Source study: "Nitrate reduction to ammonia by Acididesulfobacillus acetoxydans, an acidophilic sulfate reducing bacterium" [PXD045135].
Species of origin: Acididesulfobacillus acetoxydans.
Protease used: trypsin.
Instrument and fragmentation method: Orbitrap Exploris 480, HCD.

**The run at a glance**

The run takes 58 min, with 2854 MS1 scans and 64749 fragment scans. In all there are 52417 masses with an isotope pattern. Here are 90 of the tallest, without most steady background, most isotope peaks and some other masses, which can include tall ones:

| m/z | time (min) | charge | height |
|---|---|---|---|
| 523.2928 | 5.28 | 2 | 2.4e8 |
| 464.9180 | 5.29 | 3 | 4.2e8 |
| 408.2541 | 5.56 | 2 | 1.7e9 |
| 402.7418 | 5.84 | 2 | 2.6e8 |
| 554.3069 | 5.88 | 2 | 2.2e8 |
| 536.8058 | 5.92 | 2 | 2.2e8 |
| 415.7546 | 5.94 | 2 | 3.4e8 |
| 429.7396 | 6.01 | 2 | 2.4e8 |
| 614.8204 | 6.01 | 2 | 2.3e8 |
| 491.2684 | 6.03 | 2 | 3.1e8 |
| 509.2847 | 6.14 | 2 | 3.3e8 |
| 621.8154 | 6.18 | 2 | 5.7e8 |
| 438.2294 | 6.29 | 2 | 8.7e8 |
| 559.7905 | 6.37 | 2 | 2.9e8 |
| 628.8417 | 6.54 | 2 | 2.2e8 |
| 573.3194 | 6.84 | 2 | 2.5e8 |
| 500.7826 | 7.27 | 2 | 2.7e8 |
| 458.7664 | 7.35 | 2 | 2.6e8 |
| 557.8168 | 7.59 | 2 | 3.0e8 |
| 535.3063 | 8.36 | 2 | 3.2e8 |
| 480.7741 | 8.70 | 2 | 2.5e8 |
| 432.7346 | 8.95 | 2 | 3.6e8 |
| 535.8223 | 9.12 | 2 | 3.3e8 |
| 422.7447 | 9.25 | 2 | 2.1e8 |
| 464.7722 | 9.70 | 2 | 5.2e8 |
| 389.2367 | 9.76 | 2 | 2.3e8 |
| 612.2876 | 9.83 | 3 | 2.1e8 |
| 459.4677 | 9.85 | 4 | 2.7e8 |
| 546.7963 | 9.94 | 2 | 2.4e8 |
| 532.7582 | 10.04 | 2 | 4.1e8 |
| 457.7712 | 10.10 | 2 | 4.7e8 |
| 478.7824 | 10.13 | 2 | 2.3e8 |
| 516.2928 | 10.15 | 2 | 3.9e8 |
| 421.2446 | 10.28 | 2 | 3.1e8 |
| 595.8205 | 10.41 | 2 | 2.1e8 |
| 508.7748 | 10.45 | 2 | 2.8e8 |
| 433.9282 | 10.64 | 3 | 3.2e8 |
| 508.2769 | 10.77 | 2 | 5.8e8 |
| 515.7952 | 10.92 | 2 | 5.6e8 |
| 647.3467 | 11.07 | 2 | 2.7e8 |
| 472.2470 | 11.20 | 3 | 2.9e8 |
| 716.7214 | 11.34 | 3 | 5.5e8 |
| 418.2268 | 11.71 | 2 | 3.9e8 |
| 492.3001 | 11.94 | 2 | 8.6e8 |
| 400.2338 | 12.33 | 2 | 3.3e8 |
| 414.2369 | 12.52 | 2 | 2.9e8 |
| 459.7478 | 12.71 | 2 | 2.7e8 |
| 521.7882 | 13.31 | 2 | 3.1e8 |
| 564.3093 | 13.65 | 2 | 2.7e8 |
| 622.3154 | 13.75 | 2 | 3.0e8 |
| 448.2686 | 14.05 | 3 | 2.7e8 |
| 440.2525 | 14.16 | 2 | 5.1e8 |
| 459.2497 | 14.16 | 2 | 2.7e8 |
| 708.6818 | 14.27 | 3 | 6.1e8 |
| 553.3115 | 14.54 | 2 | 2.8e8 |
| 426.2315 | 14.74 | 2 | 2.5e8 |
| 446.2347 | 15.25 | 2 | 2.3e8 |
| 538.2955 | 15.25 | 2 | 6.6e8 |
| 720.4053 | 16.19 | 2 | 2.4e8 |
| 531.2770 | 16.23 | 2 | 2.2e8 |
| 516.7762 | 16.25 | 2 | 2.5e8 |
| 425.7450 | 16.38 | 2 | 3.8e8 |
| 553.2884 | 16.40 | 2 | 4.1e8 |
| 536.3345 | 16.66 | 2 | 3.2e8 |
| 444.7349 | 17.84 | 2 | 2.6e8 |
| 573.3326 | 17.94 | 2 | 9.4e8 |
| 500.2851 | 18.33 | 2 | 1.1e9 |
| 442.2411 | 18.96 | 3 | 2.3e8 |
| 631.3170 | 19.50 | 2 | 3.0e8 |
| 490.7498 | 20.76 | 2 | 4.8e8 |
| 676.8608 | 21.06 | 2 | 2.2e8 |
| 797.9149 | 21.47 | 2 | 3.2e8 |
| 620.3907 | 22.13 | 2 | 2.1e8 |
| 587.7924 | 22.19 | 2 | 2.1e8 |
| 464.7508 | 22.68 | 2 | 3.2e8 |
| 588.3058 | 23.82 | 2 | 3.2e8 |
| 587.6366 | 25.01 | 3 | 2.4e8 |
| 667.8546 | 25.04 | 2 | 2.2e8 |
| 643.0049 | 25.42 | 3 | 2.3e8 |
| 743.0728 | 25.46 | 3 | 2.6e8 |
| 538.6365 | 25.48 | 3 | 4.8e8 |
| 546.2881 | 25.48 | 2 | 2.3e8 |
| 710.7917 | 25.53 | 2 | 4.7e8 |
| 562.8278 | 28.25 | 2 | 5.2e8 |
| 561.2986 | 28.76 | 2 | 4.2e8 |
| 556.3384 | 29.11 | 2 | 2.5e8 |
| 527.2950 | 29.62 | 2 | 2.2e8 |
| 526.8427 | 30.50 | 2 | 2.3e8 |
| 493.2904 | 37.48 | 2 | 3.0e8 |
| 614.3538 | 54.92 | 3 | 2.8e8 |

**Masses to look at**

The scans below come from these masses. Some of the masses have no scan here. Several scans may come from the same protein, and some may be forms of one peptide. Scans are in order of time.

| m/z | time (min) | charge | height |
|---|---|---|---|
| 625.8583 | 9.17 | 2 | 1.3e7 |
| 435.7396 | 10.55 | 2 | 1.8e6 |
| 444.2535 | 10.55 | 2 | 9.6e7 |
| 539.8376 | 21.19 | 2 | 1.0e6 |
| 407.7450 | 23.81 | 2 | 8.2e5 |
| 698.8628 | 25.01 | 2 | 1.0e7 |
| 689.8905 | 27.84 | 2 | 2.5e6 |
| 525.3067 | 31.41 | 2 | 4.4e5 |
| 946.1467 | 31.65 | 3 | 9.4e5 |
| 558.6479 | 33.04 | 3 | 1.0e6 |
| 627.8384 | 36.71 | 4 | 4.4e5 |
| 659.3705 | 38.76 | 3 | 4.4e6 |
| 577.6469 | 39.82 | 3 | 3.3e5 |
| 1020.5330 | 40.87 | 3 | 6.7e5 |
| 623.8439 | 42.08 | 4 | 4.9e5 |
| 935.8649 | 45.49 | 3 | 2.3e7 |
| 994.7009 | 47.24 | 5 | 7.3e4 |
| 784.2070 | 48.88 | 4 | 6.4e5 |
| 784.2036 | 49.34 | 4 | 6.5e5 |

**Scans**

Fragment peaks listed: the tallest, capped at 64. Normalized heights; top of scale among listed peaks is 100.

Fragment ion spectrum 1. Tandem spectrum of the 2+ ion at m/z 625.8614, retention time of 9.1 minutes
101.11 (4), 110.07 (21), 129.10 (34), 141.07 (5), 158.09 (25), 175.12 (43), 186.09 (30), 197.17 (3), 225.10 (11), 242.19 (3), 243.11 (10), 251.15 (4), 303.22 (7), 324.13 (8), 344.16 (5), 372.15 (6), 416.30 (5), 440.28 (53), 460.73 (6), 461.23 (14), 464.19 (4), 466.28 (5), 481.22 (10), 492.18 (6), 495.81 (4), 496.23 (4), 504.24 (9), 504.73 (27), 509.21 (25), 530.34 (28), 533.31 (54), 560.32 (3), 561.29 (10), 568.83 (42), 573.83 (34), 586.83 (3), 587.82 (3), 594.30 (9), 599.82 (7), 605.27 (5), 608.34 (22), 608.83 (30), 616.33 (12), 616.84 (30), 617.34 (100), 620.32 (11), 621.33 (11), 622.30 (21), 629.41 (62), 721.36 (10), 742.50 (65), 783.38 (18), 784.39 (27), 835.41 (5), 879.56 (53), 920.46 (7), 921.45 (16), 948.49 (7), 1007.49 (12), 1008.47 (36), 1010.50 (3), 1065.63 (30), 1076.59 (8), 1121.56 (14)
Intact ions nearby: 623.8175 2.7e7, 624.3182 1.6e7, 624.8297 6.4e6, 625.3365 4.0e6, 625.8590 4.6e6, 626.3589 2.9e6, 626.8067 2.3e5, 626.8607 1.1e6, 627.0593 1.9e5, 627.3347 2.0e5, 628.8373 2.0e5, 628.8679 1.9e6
Ion assignments:
- y(1), 175.12
- y(2), 303.22
- y(3), 416.30
- y(4), 530.34
- y(5), 629.41
- y(6), 742.50
- y(7), 879.56
- y(7)^2+, 440.28
- y(9), 1065.63
- y(9)^2+, 533.31
- y(10)^2+, 568.83
- b(2), 186.09
- b(3), 243.11
- b(4), 372.15
- b(5), 509.21
- b(6), 622.30
- b(7), 721.36
- b(8), 835.41
- b(9), 948.49
- b(10), 1076.59
- y(10)-NH3^2+, 560.32
- b(3)-H2O, 225.10
- b(5)-NH3, 492.18
- b(6)-NH3, 605.27
- a(2), 158.09
- a(4), 344.16
- a(5), 481.22
- precursor-NH3^2+, 617.34
- HL internal, 251.15
- GEH internal, 324.13
- immonium K, 101.11
- immonium H, 110.07
Peptide matches: {"NAGEHLVNLKR": "strong"}
Another precursor seems to contribute: KLSHYNVMTR [z=2] - b(2) 242.19, b(4) 466.28, y(5) 620.32, y(6) 783.38, y(8) 1007.49

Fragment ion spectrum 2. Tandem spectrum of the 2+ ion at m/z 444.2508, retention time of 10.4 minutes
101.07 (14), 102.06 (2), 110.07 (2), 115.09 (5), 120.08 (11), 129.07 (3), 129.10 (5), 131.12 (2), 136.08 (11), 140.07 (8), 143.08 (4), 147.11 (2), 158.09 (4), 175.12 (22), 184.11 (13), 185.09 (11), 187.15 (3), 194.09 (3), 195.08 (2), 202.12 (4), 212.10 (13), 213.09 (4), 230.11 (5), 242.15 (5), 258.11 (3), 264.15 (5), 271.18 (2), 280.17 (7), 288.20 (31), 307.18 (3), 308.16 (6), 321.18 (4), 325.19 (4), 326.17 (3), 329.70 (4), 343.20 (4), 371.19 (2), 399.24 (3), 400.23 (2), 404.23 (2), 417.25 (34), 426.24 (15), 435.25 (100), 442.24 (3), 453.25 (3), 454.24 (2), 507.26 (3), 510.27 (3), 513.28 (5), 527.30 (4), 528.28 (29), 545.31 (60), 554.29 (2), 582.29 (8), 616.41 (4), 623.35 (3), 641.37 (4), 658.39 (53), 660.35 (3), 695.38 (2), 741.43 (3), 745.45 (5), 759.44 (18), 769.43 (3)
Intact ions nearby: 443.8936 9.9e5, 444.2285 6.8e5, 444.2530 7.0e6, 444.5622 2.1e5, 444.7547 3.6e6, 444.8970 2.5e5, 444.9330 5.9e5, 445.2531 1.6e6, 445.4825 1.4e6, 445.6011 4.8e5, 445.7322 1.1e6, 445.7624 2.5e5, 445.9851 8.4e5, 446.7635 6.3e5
Ion assignments:
- y(1), 175.12
- y(2), 288.20
- y(3), 417.25
- y(4), 545.31
- y(5), 658.39
- y(5)^2+, 329.70
- y(6), 759.44
- b(2), 230.11
- b(3), 343.20
- y(1)-NH3, 158.09
- y(2)-NH3, 271.18
- y(3)-H2O, 399.24
- y(4)-H2O, 527.30
- y(4)-NH3, 528.28
- y(4)-H2O^2+, 264.15
- y(5)-NH3, 641.37
- y(5)-NH3^2+, 321.18
- y(6)-H2O, 741.43
- b(2)-H2O, 212.10
- b(2)-NH3, 213.09
- b(3)-H2O, 325.19
- b(3)-NH3, 326.17
- b(4)-H2O, 453.25
- b(4)-NH3, 454.24
- b(5)-H2O, 582.29
- b(6)-H2O, 695.38
- a(1), 101.07
- a(2), 202.12
- precursor-H2O^2+, 435.25
- LQ internal, 242.15
- QE internal, 258.11
- immonium E, 102.06
Peptide matches: {"QTLQEIR": "strong"}
Another precursor seems to contribute: NKYTYFASHAK [z=3] - y(1) 147.11, y(4) 442.24, b(4) 507.26, y(5) 513.28, y(6) 660.35

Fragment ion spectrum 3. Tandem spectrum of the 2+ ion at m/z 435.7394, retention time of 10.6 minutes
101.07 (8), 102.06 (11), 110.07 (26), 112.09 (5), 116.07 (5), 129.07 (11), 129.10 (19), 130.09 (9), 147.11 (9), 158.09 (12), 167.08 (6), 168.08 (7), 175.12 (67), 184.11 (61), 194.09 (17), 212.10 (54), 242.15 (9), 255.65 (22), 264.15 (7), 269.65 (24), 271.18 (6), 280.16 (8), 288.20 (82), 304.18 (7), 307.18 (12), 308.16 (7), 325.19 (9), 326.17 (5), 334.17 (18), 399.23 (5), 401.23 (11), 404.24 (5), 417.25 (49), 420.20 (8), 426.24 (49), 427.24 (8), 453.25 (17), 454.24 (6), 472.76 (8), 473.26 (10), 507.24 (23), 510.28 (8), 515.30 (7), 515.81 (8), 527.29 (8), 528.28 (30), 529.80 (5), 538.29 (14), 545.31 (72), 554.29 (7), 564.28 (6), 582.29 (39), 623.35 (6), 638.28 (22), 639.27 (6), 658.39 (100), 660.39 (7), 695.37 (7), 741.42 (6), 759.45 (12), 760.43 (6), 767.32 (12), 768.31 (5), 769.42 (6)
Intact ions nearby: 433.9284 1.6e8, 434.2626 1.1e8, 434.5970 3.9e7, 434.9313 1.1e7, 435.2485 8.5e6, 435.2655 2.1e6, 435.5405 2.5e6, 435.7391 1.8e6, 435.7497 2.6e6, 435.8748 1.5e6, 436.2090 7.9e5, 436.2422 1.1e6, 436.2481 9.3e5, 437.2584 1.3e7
Compared with scan 2, this peptide measures about 17.02 Da lighter. Recurring here: scan 2's y(1), y(2), y(3), y(4), y(5) and y(6). Shifted by that mass: scan 2's b(3) to 326.17.
Ion assignments:
- y(1), 175.12
- y(2), 288.20
- y(3), 417.25
- y(4), 545.31
- y(5), 658.39
- y(6), 759.45
- b(3), 326.17
- y(1)-NH3, 158.09
- y(2)-NH3, 271.18
- y(3)-H2O, 399.23
- y(4)-H2O, 527.29
- y(4)-NH3, 528.28
- y(4)-H2O^2+, 264.15
- b(3)-H2O, 308.16
- LQ internal, 242.15
- immonium Q, 101.07
- immonium E, 102.06
- immonium R-NH3, 112.09
Peptide matches: {"[Gln->pyro-Glu]-QTLQEIR": "very strong"}
Another precursor seems to contribute: RFPHEMSGGMR [z=3] - b(2) 304.18, b(3) 401.23, y(4) 420.20, y(5) 507.24, b(4) 538.29, y(6) 638.28, y(7) 767.32

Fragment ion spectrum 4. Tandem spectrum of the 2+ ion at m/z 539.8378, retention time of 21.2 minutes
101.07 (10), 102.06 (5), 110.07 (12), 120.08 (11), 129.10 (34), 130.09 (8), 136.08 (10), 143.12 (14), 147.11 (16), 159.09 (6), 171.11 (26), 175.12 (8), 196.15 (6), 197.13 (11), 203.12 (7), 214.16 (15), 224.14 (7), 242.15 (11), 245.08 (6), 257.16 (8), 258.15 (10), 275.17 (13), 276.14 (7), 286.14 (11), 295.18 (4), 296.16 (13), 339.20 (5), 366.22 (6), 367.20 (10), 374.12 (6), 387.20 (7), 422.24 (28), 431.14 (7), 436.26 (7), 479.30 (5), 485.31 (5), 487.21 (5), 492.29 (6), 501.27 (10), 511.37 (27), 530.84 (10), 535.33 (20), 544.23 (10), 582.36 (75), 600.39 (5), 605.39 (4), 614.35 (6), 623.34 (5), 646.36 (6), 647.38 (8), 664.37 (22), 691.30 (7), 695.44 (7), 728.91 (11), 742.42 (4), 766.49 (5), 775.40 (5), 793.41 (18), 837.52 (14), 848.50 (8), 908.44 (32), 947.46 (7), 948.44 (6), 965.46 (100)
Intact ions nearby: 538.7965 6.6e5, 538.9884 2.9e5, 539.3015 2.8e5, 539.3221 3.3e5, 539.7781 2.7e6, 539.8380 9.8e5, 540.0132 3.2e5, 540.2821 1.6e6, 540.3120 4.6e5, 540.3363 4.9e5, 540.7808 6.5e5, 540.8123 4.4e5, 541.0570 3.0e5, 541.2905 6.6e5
Ion assignments:
- y(1), 147.11
- y(4), 485.31
- y(5), 582.36
- y(6), 695.44
- y(7), 766.49
- y(8), 837.52
- b(2), 242.15
- y(1)-H2O, 129.10
- y(1)-NH3, 130.09
- b(2)-H2O, 224.14
- b(3)-H2O, 295.18
- b(3)-NH3, 296.16
- b(4)-H2O, 366.22
- b(4)-NH3, 367.20
- b(5)-H2O, 479.30
- a(1), 101.07
- a(2), 214.16
- precursor-H2O^2+, 530.84
- PQL internal, 339.20
- IPPQ internal, 436.26
Peptide matches: {"QLAAIPPQLK": "strong", "QLAAIPPLQK": "very weak"}
Two adjacent residues could be the other way round.
Another precursor seems to contribute: LGDEELFQK [z=2] - b(2) 171.11, y(2) 275.17, b(3) 286.14, y(3) 422.24, y(4) 535.33, b(5) 544.23, y(5) 664.37, y(6) 793.41, y(7) 908.44, y(8) 965.46

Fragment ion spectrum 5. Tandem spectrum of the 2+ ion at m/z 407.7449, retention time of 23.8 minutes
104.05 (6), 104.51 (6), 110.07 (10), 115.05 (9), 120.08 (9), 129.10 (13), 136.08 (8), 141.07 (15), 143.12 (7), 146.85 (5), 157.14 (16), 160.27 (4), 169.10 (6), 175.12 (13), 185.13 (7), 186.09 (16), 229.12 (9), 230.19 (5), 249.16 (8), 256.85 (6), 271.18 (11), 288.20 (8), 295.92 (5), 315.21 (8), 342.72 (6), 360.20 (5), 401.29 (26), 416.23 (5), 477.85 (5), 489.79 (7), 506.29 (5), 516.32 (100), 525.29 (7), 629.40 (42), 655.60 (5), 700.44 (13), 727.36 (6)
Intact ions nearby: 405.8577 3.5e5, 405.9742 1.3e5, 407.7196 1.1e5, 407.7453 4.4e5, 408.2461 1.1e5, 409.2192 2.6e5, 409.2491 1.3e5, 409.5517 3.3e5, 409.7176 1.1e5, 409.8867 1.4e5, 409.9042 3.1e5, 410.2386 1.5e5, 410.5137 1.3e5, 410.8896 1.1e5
Ion assignments:
- y(1), 175.12
- y(2), 288.20
- y(3), 401.29
- y(4), 516.32
- y(5), 629.40
- y(5)^2+, 315.21
- y(6), 700.44
- b(2), 115.05
- b(3), 186.09
- y(2)-NH3, 271.18
- AL-CO internal, 157.14
- AL internal, 185.13
- LD internal, 229.12
Peptide matches: {"GGALDILR": "very strong"}

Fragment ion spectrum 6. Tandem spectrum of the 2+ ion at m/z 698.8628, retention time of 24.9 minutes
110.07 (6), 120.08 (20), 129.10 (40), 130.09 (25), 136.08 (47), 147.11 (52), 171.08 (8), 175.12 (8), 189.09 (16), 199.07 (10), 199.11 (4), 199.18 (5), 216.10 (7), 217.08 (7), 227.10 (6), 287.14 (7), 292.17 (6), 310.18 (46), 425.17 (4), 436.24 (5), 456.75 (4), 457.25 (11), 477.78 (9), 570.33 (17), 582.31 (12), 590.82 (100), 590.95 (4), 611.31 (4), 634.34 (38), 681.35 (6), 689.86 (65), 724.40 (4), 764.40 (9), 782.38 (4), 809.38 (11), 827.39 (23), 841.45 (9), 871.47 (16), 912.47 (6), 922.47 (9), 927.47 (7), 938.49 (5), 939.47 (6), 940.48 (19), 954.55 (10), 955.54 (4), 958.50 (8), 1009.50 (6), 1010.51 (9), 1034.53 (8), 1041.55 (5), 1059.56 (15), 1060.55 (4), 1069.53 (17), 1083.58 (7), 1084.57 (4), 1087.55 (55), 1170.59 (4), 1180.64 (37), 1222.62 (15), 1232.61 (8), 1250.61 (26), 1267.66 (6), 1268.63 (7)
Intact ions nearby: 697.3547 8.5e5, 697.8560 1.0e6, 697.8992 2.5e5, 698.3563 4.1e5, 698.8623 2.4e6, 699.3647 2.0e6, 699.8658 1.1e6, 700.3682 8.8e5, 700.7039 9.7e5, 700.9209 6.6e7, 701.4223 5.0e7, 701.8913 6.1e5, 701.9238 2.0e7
Ion assignments:
- y(1), 147.11
- y(2), 310.18
- y(3), 457.25
- y(4), 570.33
- y(6), 841.45
- y(7), 954.55
- y(7)^2+, 477.78
- y(8), 1083.58
- y(9), 1180.64
- y(9)^2+, 590.82
- y(10), 1267.66
- y(10)^2+, 634.34
- b(2), 217.08
- b(7), 827.39
- b(8), 940.48
- b(9), 1087.55
- b(10), 1250.61
- y(1)-H2O, 129.10
- y(1)-NH3, 130.09
- y(2)-H2O, 292.17
- y(9)-NH3^2+, 582.31
- b(2)-H2O, 199.07
- b(4)-H2O, 425.17
- b(7)-H2O, 809.38
- b(8)-H2O, 922.47
- b(9)-H2O, 1069.53
- b(10)-H2O, 1232.61
- a(2), 189.09
- a(9), 1059.56
- a(10), 1222.62
- precursor-H2O^2+, 689.86
- PE-CO internal, 199.11
- PE internal, 227.10
- PEIRDI internal, 724.40
- immonium F, 120.08
- immonium Y, 136.08
Peptide matches: {"ESPEIRDIFYK": "very strong"}

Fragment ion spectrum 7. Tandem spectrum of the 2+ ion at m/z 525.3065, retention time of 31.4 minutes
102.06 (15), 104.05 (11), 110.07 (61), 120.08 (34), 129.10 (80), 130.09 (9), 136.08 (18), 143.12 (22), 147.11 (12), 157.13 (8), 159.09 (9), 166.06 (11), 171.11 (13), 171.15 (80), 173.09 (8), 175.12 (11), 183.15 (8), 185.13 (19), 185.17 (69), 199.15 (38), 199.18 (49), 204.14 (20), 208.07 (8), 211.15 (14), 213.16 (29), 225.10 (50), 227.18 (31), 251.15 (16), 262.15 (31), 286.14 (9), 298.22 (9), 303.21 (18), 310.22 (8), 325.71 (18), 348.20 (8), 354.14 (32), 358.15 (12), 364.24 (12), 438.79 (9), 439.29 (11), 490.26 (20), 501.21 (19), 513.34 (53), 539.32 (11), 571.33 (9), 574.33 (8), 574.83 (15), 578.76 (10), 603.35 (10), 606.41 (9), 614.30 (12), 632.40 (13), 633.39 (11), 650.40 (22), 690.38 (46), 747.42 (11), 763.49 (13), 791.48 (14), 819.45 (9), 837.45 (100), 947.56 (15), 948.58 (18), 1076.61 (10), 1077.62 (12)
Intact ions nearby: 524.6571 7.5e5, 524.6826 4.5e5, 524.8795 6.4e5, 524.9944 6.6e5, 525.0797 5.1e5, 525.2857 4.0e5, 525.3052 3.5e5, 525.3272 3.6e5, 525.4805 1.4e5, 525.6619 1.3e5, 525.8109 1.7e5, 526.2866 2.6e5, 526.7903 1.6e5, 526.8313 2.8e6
Ion assignments:
- y(1), 175.12
- y(2), 262.15
- y(4), 490.26
- y(5), 603.35
- y(6), 690.38
- y(7), 837.45
- b(2), 213.16
- a(2), 185.17
- immonium F, 120.08
Peptide matches: {"VIFSILDSR": "very strong"}

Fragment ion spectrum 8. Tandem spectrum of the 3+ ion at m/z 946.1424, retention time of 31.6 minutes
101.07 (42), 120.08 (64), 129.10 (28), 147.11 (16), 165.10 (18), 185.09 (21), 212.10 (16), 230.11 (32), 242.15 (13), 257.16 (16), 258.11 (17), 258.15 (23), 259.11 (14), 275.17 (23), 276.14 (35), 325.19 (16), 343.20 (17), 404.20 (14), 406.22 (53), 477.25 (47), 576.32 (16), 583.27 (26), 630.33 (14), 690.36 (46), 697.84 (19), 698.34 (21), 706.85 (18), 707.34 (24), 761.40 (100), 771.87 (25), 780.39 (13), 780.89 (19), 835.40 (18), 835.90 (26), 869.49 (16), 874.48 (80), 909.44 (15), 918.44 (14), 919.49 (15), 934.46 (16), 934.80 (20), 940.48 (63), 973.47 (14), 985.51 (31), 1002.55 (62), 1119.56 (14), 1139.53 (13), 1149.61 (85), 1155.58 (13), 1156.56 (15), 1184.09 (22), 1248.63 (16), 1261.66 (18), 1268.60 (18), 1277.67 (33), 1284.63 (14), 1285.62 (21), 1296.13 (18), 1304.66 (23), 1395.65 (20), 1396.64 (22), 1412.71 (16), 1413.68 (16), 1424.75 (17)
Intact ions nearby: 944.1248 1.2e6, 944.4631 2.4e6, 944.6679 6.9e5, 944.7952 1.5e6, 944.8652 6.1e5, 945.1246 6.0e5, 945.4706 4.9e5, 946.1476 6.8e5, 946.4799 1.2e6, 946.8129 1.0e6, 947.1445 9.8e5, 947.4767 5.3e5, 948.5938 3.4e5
Ion assignments:
- y(1), 147.11
- y(2), 275.17
- y(3), 406.22
- y(4), 477.25
- y(5), 576.32
- y(6), 690.36
- y(7), 761.40
- y(8), 874.48
- y(9), 1002.55
- y(10), 1149.61
- y(11), 1277.67
- y(12), 1424.75
- b(2), 230.11
- b(3), 343.20
- b(7), 869.49
- b(10), 1155.58
- b(11), 1284.63
- b(12)^2+, 706.85
- b(13)^2+, 780.39
- y(1)-H2O, 129.10
- y(2)-H2O, 257.16
- y(2)-NH3, 258.15
- y(9)-NH3, 985.51
- y(16)-H2O^2+, 918.44
- b(2)-H2O, 212.10
- b(3)-H2O, 325.19
- b(5)-NH3, 583.27
- b(12)-NH3, 1395.65
- b(12)-H2O^2+, 697.84
- b(12)-NH3^2+, 698.34
- b(13)-NH3^2+, 771.87
- b(14)-H2O^2+, 835.40
- b(14)-NH3^2+, 835.90
- b(15)-NH3^2+, 909.44
- b(16)-NH3^2+, 973.47
- a(1), 101.07
- precursor-NH3^3+, 940.48
- LQ internal, 242.15
- QF internal, 276.14
- QFQ internal, 404.20
- immonium F, 120.08
- b(13)^2+ M+1, 780.89
Peptide matches: {"QTLQEIRNGDEQFQFQLANVAMQK": "very strong"}

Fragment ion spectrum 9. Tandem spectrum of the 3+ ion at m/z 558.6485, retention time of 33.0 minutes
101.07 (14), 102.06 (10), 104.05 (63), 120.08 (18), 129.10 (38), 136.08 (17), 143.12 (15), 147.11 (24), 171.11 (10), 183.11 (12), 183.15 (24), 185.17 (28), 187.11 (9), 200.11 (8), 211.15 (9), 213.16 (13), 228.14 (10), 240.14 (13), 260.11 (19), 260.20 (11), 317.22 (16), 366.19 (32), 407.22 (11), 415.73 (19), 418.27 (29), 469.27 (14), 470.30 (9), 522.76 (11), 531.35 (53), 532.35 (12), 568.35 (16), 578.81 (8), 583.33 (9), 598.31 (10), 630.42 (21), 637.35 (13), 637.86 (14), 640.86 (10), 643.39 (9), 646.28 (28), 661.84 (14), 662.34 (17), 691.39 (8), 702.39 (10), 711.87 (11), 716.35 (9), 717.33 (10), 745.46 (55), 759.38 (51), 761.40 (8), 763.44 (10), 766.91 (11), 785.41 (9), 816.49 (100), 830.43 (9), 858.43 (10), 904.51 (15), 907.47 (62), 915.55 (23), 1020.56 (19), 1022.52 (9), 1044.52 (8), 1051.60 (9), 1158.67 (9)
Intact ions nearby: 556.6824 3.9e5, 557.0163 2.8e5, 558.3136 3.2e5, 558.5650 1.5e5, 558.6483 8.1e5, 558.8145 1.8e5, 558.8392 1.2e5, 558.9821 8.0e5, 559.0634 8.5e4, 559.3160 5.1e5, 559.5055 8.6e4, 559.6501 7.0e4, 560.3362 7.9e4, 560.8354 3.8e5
Ion assignments:
- y(1), 147.11
- y(2), 260.20
- y(3), 317.22
- y(4), 418.27
- y(5), 531.35
- y(6), 630.42
- y(7), 745.46
- y(8), 816.49
- y(9), 915.55
- y(12)^2+, 643.39
- b(2), 260.11
- b(5), 646.28
- b(6), 759.38
- b(7), 858.43
- b(9), 1044.52
- b(9)^2+, 522.76
- y(1)-H2O, 129.10
- y(14)-NH3^2+, 763.44
- VA-CO internal, 143.12
- VA internal, 171.11
- IV-CO internal, 185.17
- IV internal, 213.16
- immonium Q, 101.07
- immonium E, 102.06
- immonium M, 104.05
Peptide matches: {"MQEKEIVADVLTGLK": "very strong"}

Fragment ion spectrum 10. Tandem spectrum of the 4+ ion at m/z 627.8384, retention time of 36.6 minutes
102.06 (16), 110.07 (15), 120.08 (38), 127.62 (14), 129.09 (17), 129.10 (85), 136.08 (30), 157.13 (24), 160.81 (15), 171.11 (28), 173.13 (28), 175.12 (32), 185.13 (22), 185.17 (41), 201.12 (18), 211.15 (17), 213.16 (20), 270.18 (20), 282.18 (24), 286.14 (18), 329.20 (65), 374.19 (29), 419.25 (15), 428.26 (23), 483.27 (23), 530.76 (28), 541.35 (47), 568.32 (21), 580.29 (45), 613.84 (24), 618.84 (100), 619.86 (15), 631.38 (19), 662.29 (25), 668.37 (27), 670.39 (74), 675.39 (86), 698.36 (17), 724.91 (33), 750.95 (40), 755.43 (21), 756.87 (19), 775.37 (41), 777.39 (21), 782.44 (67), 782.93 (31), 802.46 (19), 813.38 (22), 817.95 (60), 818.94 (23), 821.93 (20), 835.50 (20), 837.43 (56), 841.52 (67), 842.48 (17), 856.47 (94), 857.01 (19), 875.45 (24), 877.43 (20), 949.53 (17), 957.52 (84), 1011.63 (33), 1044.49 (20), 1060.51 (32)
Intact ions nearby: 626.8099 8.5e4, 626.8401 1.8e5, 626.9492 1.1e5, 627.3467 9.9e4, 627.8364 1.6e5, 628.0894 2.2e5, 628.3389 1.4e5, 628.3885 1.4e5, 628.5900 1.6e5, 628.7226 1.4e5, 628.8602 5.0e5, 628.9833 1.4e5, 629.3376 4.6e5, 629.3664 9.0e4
Ion assignments:
- y(1), 175.12
- y(5), 580.29
- y(8), 837.43
- y(9)^2+, 483.27
- y(11)^2+, 568.32
- y(12)^2+, 618.84
- y(13)^2+, 675.39
- y(15)^2+, 782.44
- y(16)^2+, 817.95
- b(5), 662.29
- b(6), 775.37
- b(9), 1060.51
- b(9)^2+, 530.76
- VAD internal, 286.14
- immonium E, 102.06
- immonium Y, 136.08
Peptide matches: {"M[Oxidation]QEKEIVADVLTGLKGSLGNYAR": "very strong"}
Another precursor seems to contribute: IGVIGLGYVGLPLAVEKGK [z=3] - b(2) 171.11, b(3) 270.18, y(6) 631.38, y(8) 841.52, y(10) 1011.63

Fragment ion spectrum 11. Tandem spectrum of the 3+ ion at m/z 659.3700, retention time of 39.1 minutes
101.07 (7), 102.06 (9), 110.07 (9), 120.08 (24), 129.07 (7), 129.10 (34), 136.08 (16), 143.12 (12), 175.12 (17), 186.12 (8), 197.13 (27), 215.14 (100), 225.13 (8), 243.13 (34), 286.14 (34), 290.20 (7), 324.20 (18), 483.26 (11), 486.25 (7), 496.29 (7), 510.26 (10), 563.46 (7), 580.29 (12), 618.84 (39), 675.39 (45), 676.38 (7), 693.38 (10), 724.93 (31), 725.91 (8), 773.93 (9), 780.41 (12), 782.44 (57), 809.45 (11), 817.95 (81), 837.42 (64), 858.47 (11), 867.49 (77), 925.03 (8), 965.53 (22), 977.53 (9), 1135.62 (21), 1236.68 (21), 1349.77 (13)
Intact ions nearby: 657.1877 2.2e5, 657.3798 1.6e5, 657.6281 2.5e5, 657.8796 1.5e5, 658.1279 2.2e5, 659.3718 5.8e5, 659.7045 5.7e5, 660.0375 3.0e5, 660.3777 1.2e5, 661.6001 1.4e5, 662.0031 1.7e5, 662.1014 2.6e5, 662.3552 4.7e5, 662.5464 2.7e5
Against scan 10, this peptide measures about 532.24 Da lighter. The peaks in common include that scan's y(1), y(5), y(8), y(9)^2+, y(12)^2+, y(13)^2+, y(15)^2+ and y(16)^2+. Shifted by that mass: that scan's b(6) to 243.13 (b(2) here).
Ion assignments:
- y(1), 175.12
- y(5), 580.29
- y(6), 693.38
- y(7), 780.41
- y(8), 837.42
- y(9), 965.53
- y(9)^2+, 483.26
- y(11), 1135.62
- y(12), 1236.68
- y(12)^2+, 618.84
- y(13), 1349.77
- y(13)^2+, 675.39
- y(14)^2+, 724.93
- y(15)^2+, 782.44
- y(16)^2+, 817.95
- y(17)^2+, 867.49
- b(2), 243.13
- y(15)-NH3^2+, 773.93
- y(16)-NH3^2+, 809.45
- y(17)-H2O^2+, 858.47
- b(2)-H2O, 225.13
- b(3)-H2O, 324.20
- b(5)-H2O, 510.26
- a(1), 102.06
- a(2), 215.14
- KG internal, 186.12
- VAD internal, 286.14
- immonium Y, 136.08
Peptide matches: {"EIVADVLTGLKGSLGNYAR": "very strong"}

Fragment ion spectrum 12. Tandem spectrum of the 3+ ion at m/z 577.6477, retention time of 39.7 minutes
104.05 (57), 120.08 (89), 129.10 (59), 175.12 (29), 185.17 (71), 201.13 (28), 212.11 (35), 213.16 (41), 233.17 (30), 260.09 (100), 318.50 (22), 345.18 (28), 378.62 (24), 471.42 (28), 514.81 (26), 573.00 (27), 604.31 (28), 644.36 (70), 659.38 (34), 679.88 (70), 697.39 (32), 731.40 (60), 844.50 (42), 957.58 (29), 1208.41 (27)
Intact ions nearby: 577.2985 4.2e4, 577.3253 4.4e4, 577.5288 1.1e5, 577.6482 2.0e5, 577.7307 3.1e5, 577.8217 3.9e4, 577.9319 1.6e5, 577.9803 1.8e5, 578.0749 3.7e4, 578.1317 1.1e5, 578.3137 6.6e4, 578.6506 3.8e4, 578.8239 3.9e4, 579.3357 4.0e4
Ion assignments:
- y(1), 175.12
- y(6), 731.40
- y(7), 844.50
- y(8), 957.58
- y(9)^2+, 514.81
- y(12)^2+, 644.36
- y(13)^2+, 679.88
- b(3), 260.09
- immonium M, 104.05
Peptide matches: {"SGDIAGAMALLKEIGER": "very strong"}

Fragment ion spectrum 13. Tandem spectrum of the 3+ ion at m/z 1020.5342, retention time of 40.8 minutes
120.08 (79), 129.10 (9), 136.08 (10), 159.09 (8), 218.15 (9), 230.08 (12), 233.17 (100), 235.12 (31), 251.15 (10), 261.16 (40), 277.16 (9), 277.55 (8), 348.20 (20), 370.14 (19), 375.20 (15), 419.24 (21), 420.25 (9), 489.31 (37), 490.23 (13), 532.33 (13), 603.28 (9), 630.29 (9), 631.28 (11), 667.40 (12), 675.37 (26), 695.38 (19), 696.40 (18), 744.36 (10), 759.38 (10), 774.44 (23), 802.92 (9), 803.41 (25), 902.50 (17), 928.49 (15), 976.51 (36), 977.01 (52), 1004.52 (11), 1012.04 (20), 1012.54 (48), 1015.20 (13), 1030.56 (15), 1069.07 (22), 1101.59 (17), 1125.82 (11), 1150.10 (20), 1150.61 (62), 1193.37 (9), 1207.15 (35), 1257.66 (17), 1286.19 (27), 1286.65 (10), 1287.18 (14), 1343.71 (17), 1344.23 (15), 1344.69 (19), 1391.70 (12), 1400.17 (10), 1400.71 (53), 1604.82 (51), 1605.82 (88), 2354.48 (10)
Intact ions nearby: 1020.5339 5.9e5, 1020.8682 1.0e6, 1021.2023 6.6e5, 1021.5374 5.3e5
Ion assignments:
- y(2), 218.15
- y(5), 489.31
- y(7), 675.37
- y(8), 774.44
- y(9), 902.50
- y(10), 1030.56
- y(11), 1101.59
- y(15), 1604.82
- y(15)^2+, 802.92
- y(18)^2+, 976.51
- y(19)^2+, 1012.04
- y(21)^2+, 1150.10
- b(2), 261.16
- b(3), 375.20
- b(4), 490.23
- y(1)-H2O, 129.10
- y(10)-H2O, 1012.54
- y(26)-NH3^2+, 1391.70
- b(6)-H2O, 630.29
- b(6)-NH3, 631.28
- b(7)-NH3, 744.36
- a(2), 233.17
- ND internal, 230.08
- PH internal, 235.12
- HL internal, 251.15
- IY internal, 277.16
- IAPH internal, 419.24
- immonium F, 120.08
- immonium Y, 136.08
- immonium W, 159.09
- y(18)^2+ M+1, 977.01
- y(15) M+1, 1605.82
Peptide matches: {"FLNDGTIYIAPHLPGWYAQQVADGTLAK": "very strong"}

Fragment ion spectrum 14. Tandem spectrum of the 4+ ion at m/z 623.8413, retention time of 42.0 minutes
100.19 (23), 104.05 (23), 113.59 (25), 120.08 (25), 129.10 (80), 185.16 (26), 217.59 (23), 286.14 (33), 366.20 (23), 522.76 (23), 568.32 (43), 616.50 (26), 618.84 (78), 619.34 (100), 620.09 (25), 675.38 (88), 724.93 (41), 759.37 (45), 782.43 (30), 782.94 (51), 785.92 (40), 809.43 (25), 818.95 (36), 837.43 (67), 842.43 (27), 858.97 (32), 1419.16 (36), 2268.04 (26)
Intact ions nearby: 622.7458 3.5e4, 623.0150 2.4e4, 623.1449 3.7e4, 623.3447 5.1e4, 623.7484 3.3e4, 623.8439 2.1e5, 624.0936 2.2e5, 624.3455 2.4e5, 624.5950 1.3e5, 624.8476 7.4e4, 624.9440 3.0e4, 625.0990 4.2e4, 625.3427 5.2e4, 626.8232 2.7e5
Against scan 10, the neutral mass is about 15.99 Da lighter. Recurring here: scan 10's y(8), y(11)^2+, y(12)^2+, y(13)^2+ and y(15)^2+. Moved by the same mass, divided by the ion's charge: scan 10's b(6) to 759.37, b(9)^2+ to 522.76.
Ion assignments:
- y(8), 837.43
- y(11)^2+, 568.32
- y(12)^2+, 618.84
- y(13)^2+, 675.38
- y(15)^2+, 782.43
- b(6), 759.37
- b(9)^2+, 522.76
- y(16)-NH3^2+, 809.43
- y(17)-NH3^2+, 858.97
- precursor-H2O^4+, 619.34
- VAD internal, 286.14
- immonium M, 104.05
Peptide matches: {"MQEKEIVADVLTGLKGSLGNYAR": "strong"}

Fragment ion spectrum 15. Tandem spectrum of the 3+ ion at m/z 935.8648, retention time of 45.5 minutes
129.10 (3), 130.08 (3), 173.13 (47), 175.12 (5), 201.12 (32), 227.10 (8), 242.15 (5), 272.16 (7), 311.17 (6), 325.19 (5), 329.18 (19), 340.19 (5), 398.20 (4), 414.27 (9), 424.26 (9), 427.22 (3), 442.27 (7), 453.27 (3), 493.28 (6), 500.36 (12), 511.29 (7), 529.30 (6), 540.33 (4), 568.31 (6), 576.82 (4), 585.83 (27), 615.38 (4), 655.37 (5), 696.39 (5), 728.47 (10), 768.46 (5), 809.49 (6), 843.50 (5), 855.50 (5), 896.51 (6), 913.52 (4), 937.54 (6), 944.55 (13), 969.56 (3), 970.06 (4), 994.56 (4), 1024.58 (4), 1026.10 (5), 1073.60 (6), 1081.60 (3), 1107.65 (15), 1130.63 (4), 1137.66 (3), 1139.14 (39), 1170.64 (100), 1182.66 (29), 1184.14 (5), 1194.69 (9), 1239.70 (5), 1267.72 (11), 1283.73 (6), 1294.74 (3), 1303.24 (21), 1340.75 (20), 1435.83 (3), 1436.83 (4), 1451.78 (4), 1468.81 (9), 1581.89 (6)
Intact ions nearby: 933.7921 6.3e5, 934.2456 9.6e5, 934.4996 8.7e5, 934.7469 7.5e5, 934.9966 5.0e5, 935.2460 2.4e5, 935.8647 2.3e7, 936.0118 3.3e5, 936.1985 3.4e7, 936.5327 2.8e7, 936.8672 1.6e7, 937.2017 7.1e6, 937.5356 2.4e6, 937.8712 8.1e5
Ion assignments:
- y(1), 175.12
- y(4), 500.36
- y(5), 615.38
- y(6), 728.47
- y(7), 843.50
- y(8), 944.55
- y(10), 1170.64
- y(10)^2+, 585.83
- y(11), 1283.73
- y(12), 1340.75
- y(13), 1468.81
- y(14), 1581.89
- y(15)^2+, 855.50
- y(17)^2+, 969.56
- y(18)^2+, 1026.10
- y(20)^2+, 1139.14
- y(21)^2+, 1182.66
- y(23)^2+, 1267.72
- y(24)^2+, 1303.24
- b(2), 201.12
- b(3), 272.16
- b(4), 329.18
- b(5), 442.27
- b(6), 529.30
- y(10)-H2O^2+, 576.82
- y(13)-NH3, 1451.78
- y(19)-H2O^2+, 1081.60
- y(20)-NH3^2+, 1130.63
- b(4)-H2O, 311.17
- b(5)-H2O, 424.26
- b(6)-H2O, 511.29
- a(2), 173.13
- a(5), 414.27
- PE internal, 227.10
- LQ internal, 242.15
- PEL internal, 340.19
- LSPE internal, 427.22
- PELL internal, 453.27
- PELLDK internal, 696.39
- y(17)^2+ M+1, 970.06
Peptide matches: {"TVAGLSPELLDKLQGLPETDLDLIVR": "very strong"}

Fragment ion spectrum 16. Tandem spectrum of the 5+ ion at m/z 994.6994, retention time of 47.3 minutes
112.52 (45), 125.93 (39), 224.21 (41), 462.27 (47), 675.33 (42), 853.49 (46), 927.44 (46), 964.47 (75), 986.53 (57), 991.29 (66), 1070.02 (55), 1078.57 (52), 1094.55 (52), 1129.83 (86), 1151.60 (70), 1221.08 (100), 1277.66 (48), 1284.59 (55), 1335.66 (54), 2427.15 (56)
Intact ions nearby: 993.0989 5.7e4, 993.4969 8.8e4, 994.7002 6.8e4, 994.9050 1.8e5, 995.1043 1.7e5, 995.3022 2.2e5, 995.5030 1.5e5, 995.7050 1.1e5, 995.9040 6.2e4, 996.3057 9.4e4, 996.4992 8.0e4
Ion assignments: nothing assigned
Peptide matches: unknown

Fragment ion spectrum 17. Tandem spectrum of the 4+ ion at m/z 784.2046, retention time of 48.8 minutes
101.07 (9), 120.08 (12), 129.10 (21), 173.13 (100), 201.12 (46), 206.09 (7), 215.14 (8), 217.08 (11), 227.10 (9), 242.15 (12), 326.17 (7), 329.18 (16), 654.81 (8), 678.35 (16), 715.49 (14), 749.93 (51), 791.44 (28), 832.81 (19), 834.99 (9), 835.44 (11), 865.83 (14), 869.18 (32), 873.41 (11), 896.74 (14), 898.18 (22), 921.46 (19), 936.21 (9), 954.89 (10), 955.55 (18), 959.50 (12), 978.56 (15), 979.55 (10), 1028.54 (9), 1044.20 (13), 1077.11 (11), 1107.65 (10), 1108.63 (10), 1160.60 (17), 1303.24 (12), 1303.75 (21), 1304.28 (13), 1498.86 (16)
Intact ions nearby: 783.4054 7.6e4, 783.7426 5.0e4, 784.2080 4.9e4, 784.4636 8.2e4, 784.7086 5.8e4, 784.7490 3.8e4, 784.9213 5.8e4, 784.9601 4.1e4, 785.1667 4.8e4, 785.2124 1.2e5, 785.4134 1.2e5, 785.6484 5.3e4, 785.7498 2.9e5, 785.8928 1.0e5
Relative to scan 15, this peptide measures about 328.22 Da heavier. The peaks in common include scan 15's b(2) and b(4). Shifted by that mass, divided by the ion's charge: that scan's y(10) to 1498.86 (y(13) here), y(10)^2+ to 749.93 (y(13)^2+ here), y(20)^2+ to 1303.24 (y(23)^2+ here).
Ion assignments:
- y(6), 715.49
- y(13), 1498.86
- y(13)^2+, 749.93
- y(15)^2+, 834.99
- y(17)^2+, 955.55
- y(19)^2+, 1077.11
- y(23)^2+, 1303.24
- y(23)^3+, 869.18
- y(24)^3+, 898.18
- y(26)^3+, 954.89
- y(27)^3+, 978.56
- b(2), 201.12
- b(4), 329.18
- y(1)-H2O, 129.10
- a(2), 173.13
- TD internal, 217.08
- PE internal, 227.10
- LQ internal, 242.15
- immonium Q, 101.07
Peptide matches: {"TVAGLSPELLDKLQGLPETDLDLIVRLSK": "strong"}

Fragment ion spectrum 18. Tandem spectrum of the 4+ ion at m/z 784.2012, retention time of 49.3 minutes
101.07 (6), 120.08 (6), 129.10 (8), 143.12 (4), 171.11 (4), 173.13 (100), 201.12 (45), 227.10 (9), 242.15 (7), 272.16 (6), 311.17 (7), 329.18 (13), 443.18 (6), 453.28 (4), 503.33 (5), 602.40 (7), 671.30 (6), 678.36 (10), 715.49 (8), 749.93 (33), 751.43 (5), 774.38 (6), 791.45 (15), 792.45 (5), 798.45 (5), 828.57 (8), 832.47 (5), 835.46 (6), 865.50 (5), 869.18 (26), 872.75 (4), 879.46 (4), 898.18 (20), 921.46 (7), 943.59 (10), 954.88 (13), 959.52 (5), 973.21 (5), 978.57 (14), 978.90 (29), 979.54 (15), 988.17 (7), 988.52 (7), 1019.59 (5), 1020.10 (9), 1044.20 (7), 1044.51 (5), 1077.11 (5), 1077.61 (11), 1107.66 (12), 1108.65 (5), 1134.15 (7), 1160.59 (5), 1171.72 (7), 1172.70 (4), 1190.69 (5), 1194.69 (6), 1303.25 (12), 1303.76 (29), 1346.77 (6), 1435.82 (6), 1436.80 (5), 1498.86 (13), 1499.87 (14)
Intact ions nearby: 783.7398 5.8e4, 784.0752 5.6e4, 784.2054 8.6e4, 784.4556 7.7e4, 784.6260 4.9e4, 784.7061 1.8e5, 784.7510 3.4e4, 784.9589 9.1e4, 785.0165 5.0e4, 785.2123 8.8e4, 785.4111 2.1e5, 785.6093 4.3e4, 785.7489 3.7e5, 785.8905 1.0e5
The same precursor as scan 17. Shared peaks include that scan's y(13), y(13)^2+, y(19)^2+, y(23)^2+, y(23)^3+, y(24)^3+, y(26)^3+ and y(27)^3+.
Ion assignments:
- y(4), 503.33
- y(5), 602.40
- y(6), 715.49
- y(7), 828.57
- y(8), 943.59
- y(10), 1171.72
- y(13), 1498.86
- y(13)^2+, 749.93
- y(18)^2+, 1019.59
- y(19)^2+, 1077.11
- y(23)^2+, 1303.25
- y(23)^3+, 869.18
- y(24)^2+, 1346.77
- y(24)^3+, 898.18
- y(26)^3+, 954.88
- y(27)^3+, 978.57
- b(2), 201.12
- b(3), 272.16
- b(4), 329.18
- y(1)-H2O, 129.10
- b(4)-H2O, 311.17
- a(2), 173.13
- VA-CO internal, 143.12
- VA internal, 171.11
- PE internal, 227.10
- LQ internal, 242.15
- PETD internal, 443.18
- PETDLD internal, 671.30
- immonium Q, 101.07
- y(27)^3+ M+1, 978.90
- y(19)^2+ M+1, 1077.61
- y(23)^2+ M+1, 1303.76
- y(13) M+1, 1499.87
Peptide matches: {"TVAGLSPELLDKLQGLPETDLDLIVRLSK": "very strong"}

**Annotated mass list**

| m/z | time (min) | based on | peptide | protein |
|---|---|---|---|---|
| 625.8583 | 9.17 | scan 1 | NAGEHLVNLKR | CheY-like superfamily (A0A8S0WM70) |
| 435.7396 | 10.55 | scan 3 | [Gln->pyro-Glu]-QTLQEIR | Coat F domain (A0A8S0XYI2) |
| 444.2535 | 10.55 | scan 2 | QTLQEIR | Coat F domain (A0A8S0XYI2) |
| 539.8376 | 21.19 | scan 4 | QLAAIPPQLK | Bacterial extracellular solute-binding protein (A0A8S0X0J7) |
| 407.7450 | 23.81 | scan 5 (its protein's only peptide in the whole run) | GGALDILR | Glycosyltransferase (A0A8S0WVF9) (rests on one peptide) |
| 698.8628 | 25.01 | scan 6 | ESPEIRDIFYK | CheY-like superfamily (A0A8S0WM70) |
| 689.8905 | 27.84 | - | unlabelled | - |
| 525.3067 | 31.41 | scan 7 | VIFSILDSR | dnaG |
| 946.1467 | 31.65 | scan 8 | QTLQEIRNGDEQFQFQLANVAMQK | Coat F domain (A0A8S0XYI2) |
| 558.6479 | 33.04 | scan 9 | MQEKEIVADVLTGLK | Coat F domain (A0A8S0XYI2) |
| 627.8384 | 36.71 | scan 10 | M[Oxidation]QEKEIVADVLTGLKGSLGNYAR | Coat F domain (A0A8S0XYI2) |
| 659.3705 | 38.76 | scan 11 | EIVADVLTGLKGSLGNYAR | Coat F domain (A0A8S0XYI2) |
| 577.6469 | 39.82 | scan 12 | SGDIAGAMALLKEIGER | dnaG |
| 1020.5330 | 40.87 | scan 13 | FLNDGTIYIAPHLPGWYAQQVADGTLAK | Bacterial extracellular solute-binding protein (A0A8S0X0J7) |
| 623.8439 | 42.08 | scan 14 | MQEKEIVADVLTGLKGSLGNYAR | Coat F domain (A0A8S0XYI2) |
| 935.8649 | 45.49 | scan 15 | TVAGLSPELLDKLQGLPETDLDLIVR | CheY-like superfamily (A0A8S0WM70) |
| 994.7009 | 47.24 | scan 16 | unlabelled | - |
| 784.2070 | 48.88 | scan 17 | TVAGLSPELLDKLQGLPETDLDLIVRLSK | CheY-like superfamily (A0A8S0WM70) |
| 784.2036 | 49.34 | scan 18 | TVAGLSPELLDKLQGLPETDLDLIVRLSK | CheY-like superfamily (A0A8S0WM70) |

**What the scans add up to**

- Scans 1, 6, 15, 17 and 18: 4 peptides of CheY-like superfamily (DEACI_1007, A0A8S0WM70). These scans cover residues 231-252 and 280-308 of its 316 residues.
- Scans 2, 3, 8, 9, 10, 11 and 14: 5 peptides of Coat F domain (DEACI_2870, A0A8S0XYI2). These scans cover residues 1-23 and 35-58 of its 82 residues.
- Scans 4 and 13: 2 peptides of Bacterial extracellular solute-binding protein (DEACI_3300, A0A8S0X0J7). These scans cover residues 242-269 and 346-355 of its 390 residues.
- Scans 7 and 12: 2 peptides of DNA primase (dnaG, A0A8S0XDF1). These scans cover residues 207-215 and 596-612 of its 618 residues.